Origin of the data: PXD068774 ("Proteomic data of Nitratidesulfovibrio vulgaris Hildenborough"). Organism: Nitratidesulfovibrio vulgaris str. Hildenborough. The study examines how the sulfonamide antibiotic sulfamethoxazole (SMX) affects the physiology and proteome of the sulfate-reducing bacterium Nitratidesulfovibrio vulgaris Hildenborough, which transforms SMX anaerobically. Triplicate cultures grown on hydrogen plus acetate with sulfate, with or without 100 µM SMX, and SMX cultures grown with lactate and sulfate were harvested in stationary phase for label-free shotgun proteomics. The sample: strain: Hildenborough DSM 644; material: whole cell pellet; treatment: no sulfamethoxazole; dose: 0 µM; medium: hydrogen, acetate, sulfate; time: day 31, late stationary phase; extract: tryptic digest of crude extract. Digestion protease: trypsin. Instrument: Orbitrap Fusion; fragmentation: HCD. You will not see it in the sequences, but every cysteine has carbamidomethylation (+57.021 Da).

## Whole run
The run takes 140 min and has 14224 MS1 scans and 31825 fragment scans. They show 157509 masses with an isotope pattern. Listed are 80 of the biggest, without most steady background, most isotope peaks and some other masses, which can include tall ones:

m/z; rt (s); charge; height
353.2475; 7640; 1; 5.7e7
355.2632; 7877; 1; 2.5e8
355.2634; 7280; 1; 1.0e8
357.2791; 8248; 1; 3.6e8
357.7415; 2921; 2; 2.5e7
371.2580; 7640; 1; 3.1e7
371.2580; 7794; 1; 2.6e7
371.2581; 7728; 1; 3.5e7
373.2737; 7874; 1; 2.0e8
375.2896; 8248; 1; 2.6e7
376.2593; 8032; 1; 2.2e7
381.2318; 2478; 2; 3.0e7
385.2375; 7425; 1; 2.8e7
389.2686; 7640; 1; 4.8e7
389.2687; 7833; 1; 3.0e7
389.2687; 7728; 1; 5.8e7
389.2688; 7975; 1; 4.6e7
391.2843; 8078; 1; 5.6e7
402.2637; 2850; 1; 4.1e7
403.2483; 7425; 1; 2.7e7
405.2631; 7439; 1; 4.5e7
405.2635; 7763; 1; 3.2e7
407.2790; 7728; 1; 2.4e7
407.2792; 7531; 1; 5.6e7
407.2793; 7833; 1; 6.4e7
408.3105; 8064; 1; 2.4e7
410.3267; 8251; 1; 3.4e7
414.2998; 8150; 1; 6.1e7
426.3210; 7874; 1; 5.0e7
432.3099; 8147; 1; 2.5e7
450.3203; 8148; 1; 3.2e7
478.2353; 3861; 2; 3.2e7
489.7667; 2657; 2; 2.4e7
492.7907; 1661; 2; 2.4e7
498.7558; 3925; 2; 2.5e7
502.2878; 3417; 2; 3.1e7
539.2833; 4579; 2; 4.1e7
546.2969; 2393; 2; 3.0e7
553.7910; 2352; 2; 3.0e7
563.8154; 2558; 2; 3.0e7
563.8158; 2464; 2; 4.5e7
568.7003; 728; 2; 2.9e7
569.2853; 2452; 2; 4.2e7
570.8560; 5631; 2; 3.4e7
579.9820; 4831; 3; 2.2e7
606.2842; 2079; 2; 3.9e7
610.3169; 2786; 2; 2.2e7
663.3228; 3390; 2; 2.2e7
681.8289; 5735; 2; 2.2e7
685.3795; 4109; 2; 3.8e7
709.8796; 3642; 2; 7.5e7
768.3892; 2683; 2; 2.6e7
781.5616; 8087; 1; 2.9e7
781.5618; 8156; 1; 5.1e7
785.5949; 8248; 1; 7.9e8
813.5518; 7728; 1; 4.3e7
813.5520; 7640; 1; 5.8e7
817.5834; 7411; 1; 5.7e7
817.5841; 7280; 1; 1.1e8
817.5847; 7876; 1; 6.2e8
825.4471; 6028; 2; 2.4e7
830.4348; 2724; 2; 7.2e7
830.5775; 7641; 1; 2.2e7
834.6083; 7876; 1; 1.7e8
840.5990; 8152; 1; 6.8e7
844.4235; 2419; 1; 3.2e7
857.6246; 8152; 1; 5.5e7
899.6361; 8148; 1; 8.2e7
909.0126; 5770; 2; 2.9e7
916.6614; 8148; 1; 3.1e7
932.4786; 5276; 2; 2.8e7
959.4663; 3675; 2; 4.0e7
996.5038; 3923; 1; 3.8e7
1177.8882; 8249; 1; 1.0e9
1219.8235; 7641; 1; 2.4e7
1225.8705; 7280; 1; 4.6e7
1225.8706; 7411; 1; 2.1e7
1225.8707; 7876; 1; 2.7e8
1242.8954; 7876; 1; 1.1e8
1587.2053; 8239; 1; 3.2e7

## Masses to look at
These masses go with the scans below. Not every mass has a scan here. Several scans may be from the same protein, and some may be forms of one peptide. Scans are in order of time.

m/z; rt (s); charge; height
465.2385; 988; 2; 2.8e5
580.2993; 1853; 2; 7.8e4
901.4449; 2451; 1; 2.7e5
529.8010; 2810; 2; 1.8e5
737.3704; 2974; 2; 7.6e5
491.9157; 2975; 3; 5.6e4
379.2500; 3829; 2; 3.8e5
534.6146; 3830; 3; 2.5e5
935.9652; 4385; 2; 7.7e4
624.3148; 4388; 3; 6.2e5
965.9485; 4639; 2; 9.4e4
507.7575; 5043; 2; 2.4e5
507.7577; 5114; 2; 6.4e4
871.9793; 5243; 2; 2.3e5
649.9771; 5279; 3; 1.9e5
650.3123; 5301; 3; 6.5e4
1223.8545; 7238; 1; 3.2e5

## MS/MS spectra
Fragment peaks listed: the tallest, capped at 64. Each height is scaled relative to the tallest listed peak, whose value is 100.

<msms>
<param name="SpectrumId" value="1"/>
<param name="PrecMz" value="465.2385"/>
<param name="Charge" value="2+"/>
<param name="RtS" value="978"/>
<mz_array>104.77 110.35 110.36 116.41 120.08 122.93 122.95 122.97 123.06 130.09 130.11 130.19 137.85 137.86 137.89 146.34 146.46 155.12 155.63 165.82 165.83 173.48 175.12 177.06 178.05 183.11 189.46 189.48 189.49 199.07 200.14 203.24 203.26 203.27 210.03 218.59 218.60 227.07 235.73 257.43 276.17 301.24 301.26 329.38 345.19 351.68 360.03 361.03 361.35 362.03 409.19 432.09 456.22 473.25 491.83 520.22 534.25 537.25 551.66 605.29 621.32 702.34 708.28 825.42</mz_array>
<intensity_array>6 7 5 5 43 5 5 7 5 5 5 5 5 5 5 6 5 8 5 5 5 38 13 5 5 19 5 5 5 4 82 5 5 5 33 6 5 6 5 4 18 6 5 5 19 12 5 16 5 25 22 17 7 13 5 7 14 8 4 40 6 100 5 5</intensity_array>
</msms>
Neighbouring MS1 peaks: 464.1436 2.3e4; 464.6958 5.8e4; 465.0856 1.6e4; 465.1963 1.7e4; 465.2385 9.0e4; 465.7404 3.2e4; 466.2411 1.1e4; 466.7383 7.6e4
Explained peaks:
175.12 → y1
200.14 → a2
276.17 → y2
351.68 → y6++
534.25 → y4
605.29 → y5
702.34 → y6
Possible identities:
1. NLPAEETR 0.98

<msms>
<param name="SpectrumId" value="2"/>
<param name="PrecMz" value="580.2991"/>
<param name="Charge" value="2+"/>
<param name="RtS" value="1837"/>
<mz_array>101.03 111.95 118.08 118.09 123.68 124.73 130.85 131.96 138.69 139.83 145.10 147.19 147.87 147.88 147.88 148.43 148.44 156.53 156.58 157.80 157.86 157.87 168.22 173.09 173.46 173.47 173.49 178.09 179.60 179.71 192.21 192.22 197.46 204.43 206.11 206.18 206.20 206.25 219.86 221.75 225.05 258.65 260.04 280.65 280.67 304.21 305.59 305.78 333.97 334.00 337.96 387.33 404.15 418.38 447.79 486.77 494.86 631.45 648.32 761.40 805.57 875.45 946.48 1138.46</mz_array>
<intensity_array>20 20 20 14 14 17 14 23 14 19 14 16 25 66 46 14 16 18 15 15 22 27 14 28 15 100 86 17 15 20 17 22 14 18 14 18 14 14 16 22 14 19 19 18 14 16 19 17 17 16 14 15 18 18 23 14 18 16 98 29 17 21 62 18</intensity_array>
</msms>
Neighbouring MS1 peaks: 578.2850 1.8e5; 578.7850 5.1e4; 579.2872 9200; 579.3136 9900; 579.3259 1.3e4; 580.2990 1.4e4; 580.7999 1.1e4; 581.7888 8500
Explained peaks:
648.32 → y6
761.40 → y7
875.45 → y8
946.48 → y9
Possible identities:
1. VNANIGTSPMR 0.90

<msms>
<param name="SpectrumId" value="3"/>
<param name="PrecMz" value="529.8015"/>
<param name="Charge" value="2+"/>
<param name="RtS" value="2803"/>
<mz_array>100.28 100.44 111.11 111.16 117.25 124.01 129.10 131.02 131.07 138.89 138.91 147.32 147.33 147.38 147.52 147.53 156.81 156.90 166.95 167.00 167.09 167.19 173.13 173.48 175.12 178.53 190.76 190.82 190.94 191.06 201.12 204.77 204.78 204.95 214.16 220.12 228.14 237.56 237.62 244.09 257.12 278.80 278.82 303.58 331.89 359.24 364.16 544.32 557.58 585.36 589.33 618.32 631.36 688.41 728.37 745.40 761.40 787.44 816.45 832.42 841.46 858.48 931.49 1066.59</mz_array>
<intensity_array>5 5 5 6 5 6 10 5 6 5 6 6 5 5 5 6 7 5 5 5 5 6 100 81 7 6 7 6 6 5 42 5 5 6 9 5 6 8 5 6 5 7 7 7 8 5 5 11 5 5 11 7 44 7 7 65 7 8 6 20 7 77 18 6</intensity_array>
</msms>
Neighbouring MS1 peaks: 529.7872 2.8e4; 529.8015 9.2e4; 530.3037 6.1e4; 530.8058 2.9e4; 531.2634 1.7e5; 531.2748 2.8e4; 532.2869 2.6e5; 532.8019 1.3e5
Explained peaks:
173.13 → a2
175.12 → y1
201.12 → b2
228.14 → int(LN)
359.24 → y3
544.32 → y5
631.36 → y6
728.37 → y7-NH3
745.40 → y7
841.46 → y8-NH3
858.48 → y8
Possible identities:
1. SILNSNAALR 0.99

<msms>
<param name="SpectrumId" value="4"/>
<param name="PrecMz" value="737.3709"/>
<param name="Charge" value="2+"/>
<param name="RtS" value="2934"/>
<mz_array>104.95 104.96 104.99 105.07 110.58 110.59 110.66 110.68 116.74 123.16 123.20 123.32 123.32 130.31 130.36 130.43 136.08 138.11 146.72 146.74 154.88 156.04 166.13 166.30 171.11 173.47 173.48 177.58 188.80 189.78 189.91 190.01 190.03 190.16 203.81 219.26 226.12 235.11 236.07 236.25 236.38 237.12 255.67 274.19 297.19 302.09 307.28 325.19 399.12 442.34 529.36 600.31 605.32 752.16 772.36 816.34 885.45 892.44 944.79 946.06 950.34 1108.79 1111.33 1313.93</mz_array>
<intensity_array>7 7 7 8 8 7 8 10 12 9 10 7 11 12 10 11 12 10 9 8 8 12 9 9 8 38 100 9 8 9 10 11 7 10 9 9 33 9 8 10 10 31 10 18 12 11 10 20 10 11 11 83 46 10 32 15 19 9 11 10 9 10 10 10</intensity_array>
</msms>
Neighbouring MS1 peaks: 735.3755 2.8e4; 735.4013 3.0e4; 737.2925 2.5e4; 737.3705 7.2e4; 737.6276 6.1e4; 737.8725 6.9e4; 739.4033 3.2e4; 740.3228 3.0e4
Explained peaks:
136.08 → imm Y
226.12 → int(PGA)
237.12 → a2
274.19 → y2
325.19 → int(PGAV)
600.31 → y5
605.32 → y12++
772.36 → y7
885.45 → y8
Possible identities:
1. TYPGAVLGDPNDVR 0.90

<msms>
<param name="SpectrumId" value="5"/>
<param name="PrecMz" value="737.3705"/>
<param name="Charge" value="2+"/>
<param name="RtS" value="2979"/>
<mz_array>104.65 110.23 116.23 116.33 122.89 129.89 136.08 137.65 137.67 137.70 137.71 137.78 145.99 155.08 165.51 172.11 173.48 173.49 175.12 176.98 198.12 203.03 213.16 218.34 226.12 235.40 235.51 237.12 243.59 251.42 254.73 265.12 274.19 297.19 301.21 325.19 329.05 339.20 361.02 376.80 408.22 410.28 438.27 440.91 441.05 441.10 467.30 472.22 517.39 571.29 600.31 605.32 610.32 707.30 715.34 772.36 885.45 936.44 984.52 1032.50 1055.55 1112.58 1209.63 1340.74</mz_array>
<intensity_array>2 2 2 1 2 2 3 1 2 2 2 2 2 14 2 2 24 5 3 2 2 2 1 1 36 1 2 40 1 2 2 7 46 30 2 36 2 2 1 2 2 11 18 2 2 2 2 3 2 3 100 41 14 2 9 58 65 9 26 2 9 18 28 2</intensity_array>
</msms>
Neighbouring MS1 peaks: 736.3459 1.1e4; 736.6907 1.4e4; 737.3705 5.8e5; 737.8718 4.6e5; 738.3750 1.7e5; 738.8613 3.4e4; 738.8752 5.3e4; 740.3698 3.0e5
Same precursor as scan 4. The peaks in common include scan 4's y2, y5, y7, y8 and y12++.
Explained peaks:
136.08 → imm Y
155.08 → int(PG)
175.12 → y1
213.16 → int(VL)
226.12 → int(PGA)
237.12 → a2
265.12 → b2
274.19 → y2
325.19 → int(PGAV)
438.27 → int(PGAVL)
472.22 → b5-H2O
571.29 → b6-H2O
600.31 → y5
605.32 → y12++
715.34 → y6
772.36 → y7
885.45 → y8
984.52 → y9
1055.55 → y10
1112.58 → y11
1209.63 → y12
Possible identities:
1. TYPGAVLGDPNDVR 0.99

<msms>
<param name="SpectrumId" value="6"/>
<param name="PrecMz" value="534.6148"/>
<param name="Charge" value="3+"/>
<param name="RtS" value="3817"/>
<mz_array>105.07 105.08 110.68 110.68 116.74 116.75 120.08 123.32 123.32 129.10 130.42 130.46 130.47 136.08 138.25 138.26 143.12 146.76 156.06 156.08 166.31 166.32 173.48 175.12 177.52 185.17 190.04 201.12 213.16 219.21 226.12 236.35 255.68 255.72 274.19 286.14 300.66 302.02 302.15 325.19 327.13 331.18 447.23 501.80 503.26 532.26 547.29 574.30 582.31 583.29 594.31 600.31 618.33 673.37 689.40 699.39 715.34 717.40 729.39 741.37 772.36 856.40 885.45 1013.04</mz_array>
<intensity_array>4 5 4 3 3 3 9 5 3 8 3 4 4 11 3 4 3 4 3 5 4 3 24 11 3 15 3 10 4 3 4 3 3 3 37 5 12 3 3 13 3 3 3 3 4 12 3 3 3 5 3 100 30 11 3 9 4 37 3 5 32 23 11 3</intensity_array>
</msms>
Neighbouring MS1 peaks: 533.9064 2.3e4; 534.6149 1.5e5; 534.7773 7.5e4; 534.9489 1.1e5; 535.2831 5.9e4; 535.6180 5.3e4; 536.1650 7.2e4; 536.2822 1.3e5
Against scan 4, this peptide measures about 128.10 Da heavier. The peaks in common include scan 4's y2, y5, y7 and y8.
Explained peaks:
136.08 → imm Y
175.12 → y1
185.17 → int(VL-CO)
213.16 → int(VL)
226.12 → int(PGA)
274.19 → y2
286.14 → int(LGD)
300.66 → y5++
325.19 → int(PGAV)
327.13 → int(DPN)
503.26 → y4
547.29 → b5
582.31 → y5-H2O
583.29 → y5-NH3
600.31 → y5
618.33 → b6
689.40 → a7
699.39 → b7-H2O
715.34 → y6
717.40 → b7
772.36 → y7
885.45 → y8
Possible identities:
1. KTYPGAVLGDPNDVR 0.99

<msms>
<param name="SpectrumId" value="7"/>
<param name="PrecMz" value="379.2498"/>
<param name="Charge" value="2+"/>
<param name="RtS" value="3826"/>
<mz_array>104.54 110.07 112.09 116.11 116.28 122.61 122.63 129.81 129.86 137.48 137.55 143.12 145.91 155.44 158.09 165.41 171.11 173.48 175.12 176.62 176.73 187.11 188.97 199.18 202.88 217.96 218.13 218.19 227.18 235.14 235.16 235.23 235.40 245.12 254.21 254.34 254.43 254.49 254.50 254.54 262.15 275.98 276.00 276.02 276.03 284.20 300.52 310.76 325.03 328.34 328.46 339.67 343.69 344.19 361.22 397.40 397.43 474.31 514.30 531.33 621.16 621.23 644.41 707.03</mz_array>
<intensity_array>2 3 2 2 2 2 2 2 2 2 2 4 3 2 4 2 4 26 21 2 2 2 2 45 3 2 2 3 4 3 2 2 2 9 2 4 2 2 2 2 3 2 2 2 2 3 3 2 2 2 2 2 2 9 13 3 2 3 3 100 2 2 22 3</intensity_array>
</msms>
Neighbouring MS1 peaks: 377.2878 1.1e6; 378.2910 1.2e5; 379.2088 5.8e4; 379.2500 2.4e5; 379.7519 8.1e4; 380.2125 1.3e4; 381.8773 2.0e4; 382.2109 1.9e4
Explained peaks:
112.09 → imm R-NH3
143.12 → int(LG-CO)
158.09 → y1-NH3
171.11 → int(LG)
175.12 → y1
187.11 → int(VS)
199.18 → a2
227.18 → b2
245.12 → y2-NH3
262.15 → y2
284.20 → b3
344.19 → y3-NH3
361.22 → y3
474.31 → y4
514.30 → y5-NH3
531.33 → y5
644.41 → y6
Possible identities:
1. LLGIVSR 0.99

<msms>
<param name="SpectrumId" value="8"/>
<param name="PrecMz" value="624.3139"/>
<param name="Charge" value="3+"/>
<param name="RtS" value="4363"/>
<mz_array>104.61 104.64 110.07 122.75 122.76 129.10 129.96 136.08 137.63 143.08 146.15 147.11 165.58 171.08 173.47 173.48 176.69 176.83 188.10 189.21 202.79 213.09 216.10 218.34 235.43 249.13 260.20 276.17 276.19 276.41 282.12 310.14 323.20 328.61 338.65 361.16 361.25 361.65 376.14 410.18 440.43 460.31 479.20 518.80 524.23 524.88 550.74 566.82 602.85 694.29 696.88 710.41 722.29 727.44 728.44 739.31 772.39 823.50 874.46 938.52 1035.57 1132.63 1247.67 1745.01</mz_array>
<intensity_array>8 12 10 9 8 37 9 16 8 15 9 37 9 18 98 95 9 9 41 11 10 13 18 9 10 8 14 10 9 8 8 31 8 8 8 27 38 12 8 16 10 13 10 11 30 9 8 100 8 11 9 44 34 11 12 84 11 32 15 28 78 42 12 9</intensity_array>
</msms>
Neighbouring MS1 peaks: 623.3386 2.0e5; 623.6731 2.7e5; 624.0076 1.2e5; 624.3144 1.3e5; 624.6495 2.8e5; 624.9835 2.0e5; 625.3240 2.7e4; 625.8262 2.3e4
Explained peaks:
110.07 → imm H
129.10 → y1-H2O
136.08 → imm Y
147.11 → y1
188.10 → a2
213.09 → int(PD)
216.10 → b2
260.20 → y2
282.12 → int(GSH)
310.14 → int(PPD)
361.16 → b7-H2O++
361.25 → y3
361.65 → b7-NH3++
410.18 → int(GSHQ)
460.31 → y4
479.20 → b5-H2O
566.82 → y10++
710.41 → y6
722.29 → b7-NH3
739.31 → b7
823.50 → y7
938.52 → y8
1035.57 → y9
1132.63 → y10
Possible identities:
1. NTGSHQNPPDLSYVTLK 0.98

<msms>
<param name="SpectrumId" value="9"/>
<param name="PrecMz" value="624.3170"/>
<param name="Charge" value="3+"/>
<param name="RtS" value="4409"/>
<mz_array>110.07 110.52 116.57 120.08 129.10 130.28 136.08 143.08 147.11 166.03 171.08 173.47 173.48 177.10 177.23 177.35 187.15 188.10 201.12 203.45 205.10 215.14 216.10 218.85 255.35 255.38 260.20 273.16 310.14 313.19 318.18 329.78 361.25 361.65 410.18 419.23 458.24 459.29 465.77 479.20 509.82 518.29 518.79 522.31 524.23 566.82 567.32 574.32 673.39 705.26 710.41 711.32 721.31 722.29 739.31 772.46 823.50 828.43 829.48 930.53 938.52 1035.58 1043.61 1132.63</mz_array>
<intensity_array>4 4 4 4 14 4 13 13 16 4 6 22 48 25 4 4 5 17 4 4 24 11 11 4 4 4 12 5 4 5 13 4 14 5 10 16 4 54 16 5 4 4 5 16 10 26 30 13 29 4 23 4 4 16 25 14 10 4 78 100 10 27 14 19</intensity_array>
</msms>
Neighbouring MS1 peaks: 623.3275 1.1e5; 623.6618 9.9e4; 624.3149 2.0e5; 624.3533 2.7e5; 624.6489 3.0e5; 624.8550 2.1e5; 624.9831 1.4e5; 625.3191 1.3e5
Same precursor as scan 8. Recurring here: scan 8's y2, y3, y6, y7, y8, y9, y10 and y10++.
Explained peaks:
110.07 → imm H
129.10 → y1-H2O
136.08 → imm Y
147.11 → y1
188.10 → a2
216.10 → b2
260.20 → y2
310.14 → int(PPD)
361.25 → y3
361.65 → b7-NH3++
410.18 → b8-NH3++
479.20 → b5-H2O
518.29 → y9++
518.79 → y9++ isotope
566.82 → y10++
567.32 → y10++ isotope
710.41 → y6
711.32 → a7
721.31 → b7-H2O
722.29 → b7-NH3
739.31 → b7
823.50 → y7
828.43 → y15++
938.52 → y8
1035.58 → y9
1132.63 → y10
Possible identities:
1. NTGSHQNPPDLSYVTLK 0.99
Another precursor seems to contribute: GFITGVVDPSKK/2 at m/z 624.35, with b2 205.10, b3 318.18, b4 419.23, y4 459.29, y5 574.32, y6 673.39, y7 772.46, y8 829.48, y9 930.53, y10 1043.61

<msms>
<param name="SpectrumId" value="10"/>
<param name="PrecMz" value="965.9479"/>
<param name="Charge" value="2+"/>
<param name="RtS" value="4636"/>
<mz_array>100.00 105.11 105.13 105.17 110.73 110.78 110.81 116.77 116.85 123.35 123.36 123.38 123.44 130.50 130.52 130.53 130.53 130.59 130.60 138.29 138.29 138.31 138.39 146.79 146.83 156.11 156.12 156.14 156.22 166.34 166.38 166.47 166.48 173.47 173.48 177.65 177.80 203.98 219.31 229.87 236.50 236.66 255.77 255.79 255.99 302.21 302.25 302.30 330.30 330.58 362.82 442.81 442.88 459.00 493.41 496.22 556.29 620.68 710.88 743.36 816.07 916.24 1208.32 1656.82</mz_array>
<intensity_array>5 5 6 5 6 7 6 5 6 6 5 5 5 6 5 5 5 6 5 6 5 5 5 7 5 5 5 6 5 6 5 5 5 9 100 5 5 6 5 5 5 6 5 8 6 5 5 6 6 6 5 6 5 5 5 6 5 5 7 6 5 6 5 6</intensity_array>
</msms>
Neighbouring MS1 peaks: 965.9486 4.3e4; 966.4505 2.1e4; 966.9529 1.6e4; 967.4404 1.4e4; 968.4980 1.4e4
Explained peaks:
496.22 → b5
743.36 → y6
Possible identities:
1. (pyro)-QAQQGVDFMTVHCGLTR 0.60

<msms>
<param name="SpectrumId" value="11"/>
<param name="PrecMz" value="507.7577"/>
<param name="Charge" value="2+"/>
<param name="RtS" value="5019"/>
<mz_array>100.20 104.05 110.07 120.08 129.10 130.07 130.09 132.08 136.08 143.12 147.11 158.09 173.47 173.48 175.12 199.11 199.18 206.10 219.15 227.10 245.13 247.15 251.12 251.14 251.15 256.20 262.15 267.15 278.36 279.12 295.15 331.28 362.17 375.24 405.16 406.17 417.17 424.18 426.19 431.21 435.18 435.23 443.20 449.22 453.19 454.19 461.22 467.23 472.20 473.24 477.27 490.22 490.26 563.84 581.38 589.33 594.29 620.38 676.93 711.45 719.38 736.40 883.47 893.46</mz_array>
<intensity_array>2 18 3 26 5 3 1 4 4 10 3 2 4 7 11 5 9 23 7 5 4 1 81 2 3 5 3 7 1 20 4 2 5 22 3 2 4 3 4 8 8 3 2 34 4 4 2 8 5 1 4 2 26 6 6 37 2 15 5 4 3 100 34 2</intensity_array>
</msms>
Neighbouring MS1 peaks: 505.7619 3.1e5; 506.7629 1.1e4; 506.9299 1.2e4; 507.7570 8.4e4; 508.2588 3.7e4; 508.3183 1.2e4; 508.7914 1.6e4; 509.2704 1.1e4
Explained peaks:
104.05 → imm M
120.08 → imm F
158.09 → y1-NH3
175.12 → y1
219.15 → int(FV-CO)
245.13 → y2-NH3
247.15 → int(FV)
251.12 → a2
262.15 → y2
267.15 → int(FF-CO)
279.12 → b2
295.15 → int(FF)
362.17 → int(FVD)
375.24 → y3
426.19 → b3
473.24 → y4-NH3
490.26 → y4
589.33 → y5
719.38 → y6-NH3
736.40 → y6
883.47 → y7
Possible identities:
1. MFFVDLSR 0.99

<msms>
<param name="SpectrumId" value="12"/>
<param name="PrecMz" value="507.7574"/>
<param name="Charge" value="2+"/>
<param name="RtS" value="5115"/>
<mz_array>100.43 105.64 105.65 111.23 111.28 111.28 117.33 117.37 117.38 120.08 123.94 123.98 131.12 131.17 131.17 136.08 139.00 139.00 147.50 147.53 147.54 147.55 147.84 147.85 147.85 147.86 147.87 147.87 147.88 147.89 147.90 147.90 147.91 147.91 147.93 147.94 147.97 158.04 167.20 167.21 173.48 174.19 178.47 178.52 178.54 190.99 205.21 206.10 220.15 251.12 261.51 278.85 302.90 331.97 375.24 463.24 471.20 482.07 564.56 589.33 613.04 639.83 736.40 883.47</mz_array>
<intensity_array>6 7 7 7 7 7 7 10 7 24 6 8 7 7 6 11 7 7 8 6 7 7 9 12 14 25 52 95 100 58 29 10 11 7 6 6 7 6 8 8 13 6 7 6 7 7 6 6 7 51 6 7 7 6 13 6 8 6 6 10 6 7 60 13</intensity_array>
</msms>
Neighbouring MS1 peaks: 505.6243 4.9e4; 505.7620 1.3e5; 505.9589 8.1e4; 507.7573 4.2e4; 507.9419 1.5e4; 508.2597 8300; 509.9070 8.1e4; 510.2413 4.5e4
The same precursor as scan 11, but 2 min later. The peaks in common include that scan's y3, y5, y6 and y7.
Explained peaks:
120.08 → imm F
251.12 → a2
375.24 → y3
589.33 → y5
736.40 → y6
883.47 → y7
Possible identities:
1. MFFVDLSR 0.98

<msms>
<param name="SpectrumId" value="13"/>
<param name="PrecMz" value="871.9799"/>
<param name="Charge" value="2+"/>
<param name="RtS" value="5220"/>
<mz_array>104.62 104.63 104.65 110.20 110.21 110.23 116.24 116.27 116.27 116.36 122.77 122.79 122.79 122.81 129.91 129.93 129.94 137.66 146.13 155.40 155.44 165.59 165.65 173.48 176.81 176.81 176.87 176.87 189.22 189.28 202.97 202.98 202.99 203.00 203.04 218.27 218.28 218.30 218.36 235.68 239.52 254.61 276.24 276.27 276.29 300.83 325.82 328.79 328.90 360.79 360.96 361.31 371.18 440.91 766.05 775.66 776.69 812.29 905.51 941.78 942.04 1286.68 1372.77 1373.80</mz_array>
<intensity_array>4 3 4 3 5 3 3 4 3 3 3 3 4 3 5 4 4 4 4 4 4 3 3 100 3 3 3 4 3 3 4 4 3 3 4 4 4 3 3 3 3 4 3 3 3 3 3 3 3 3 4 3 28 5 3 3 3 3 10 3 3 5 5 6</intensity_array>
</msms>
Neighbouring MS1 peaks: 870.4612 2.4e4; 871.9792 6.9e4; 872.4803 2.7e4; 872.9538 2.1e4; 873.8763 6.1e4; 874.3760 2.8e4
Explained peaks:
371.18 → b3
905.51 → y8
1372.77 → y13
Possible identities:
1. CPLPLGTVPLYSVAQK 0.60

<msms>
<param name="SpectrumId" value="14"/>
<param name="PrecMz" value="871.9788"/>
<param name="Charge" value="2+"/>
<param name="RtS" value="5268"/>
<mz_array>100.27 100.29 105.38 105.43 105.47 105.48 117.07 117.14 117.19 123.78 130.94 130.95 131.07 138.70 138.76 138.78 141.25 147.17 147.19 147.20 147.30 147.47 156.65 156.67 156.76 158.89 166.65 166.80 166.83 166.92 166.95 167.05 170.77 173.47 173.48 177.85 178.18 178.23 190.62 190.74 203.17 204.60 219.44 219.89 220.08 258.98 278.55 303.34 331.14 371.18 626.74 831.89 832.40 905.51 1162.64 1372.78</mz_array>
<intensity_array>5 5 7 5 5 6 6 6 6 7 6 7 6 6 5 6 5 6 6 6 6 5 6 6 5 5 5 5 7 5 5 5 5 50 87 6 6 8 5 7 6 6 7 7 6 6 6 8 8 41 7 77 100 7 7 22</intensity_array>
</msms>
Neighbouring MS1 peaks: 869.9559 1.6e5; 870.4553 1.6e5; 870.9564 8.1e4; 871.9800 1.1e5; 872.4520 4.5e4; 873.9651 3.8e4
Explained peaks:
371.18 → b3
905.51 → y8
1162.64 → y11
1372.78 → y13
Possible identities:
1. CPLPLGTVPLYSVAQK 0.60

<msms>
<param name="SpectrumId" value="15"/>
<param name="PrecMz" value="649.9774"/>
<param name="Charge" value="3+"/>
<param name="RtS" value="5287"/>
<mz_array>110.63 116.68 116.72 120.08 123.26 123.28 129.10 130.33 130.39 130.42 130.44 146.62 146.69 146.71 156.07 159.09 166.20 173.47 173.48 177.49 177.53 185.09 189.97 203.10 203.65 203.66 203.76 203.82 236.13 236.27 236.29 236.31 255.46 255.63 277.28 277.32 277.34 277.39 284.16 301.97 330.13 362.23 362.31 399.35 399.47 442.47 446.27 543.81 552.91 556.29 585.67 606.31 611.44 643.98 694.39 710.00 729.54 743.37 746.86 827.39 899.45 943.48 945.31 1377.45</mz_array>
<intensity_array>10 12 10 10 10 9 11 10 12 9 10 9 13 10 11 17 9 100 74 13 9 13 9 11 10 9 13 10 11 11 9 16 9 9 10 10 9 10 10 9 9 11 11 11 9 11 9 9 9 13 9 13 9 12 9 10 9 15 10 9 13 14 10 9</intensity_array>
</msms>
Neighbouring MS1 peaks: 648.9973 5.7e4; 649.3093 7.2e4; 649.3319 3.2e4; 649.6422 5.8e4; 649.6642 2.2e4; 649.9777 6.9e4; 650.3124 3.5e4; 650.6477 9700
Explained peaks:
120.08 → imm F
446.27 → y4
606.31 → y5
643.98 → precursor-H2O+++
743.37 → y6
746.86 → y13++
943.48 → y8
Possible identities:
1. QAQQGVDFMTVHCGLTR 0.90

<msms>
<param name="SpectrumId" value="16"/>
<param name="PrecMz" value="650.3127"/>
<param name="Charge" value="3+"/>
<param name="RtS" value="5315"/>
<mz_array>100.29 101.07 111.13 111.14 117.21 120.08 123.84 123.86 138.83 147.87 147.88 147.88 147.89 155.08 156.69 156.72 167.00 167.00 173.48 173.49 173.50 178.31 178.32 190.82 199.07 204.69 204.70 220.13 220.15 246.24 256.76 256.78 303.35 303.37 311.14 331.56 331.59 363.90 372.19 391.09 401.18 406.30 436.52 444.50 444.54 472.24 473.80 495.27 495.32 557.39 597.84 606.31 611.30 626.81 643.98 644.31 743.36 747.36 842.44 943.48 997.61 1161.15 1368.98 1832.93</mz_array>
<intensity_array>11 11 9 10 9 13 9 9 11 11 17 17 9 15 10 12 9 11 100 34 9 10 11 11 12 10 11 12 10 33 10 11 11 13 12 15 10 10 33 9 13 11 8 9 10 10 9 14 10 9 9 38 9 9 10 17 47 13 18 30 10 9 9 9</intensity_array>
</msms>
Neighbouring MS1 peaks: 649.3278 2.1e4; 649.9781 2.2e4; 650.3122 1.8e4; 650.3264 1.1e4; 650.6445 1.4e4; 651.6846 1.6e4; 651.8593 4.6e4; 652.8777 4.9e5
Explained peaks:
101.07 → a1
120.08 → imm F
311.14 → b3-NH3
372.19 → y6++
472.24 → y8++
606.31 → y5
611.30 → y10++
643.98 → precursor-H2O+++
644.31 → precursor-NH3+++
743.36 → y6
842.44 → y7
943.48 → y8
Possible identities:
1. QAQQGVDFMTVHCGLTR as its M+1 isotope 0.90

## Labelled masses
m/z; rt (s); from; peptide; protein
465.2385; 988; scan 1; NLPAEETR; Formate dehydrogenase, beta subunit, putative (Q72EJ0)
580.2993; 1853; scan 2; VNANIGTSPMR; thiC
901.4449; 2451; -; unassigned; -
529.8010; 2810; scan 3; SILNSNAALR; thiC
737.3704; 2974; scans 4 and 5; TYPGAVLGDPNDVR; Formate dehydrogenase, beta subunit, putative (Q72EJ0)
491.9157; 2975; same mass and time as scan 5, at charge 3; TYPGAVLGDPNDVR; Formate dehydrogenase, beta subunit, putative (Q72EJ0)
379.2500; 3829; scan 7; LLGIVSR; thiC
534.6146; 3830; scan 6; KTYPGAVLGDPNDVR; Formate dehydrogenase, beta subunit, putative (Q72EJ0)
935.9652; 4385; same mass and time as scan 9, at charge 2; NTGSHQNPPDLSYVTLK; Formate dehydrogenase, beta subunit, putative (Q72EJ0)
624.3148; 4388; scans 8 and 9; NTGSHQNPPDLSYVTLK; Formate dehydrogenase, beta subunit, putative (Q72EJ0)
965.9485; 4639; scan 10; (pyro)-QAQQGVDFMTVHCGLTR (uncertain); thiC, if the peptide is right
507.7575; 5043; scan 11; MFFVDLSR; Formate dehydrogenase, beta subunit, putative (Q72EJ0)
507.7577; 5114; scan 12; MFFVDLSR; Formate dehydrogenase, beta subunit, putative (Q72EJ0)
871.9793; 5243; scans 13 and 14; CPLPLGTVPLYSVAQK (uncertain); thiC, if the peptide is right
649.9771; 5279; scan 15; QAQQGVDFMTVHCGLTR; thiC
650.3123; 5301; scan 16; QAQQGVDFMTVHCGLTR as its M+1 isotope; thiC
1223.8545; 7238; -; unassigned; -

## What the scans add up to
- Scans 1, 4, 5, 6, 8, 9, 11 and 12: 5 peptides of Formate dehydrogenase, beta subunit, putative (DVU_0588, Q72EJ0). These scans cover residues 4-11, 27-51 and 183-197 of its 236 residues.
- Scans 2, 3, 7, 15 and 16: 4 peptides of Phosphomethylpyrimidine synthase (thiC, Q72C73). These scans cover residues 2-11, 65-75, 154-170 and 182-188 of its 429 residues. Scans 10, 13 and 14 may belong here too.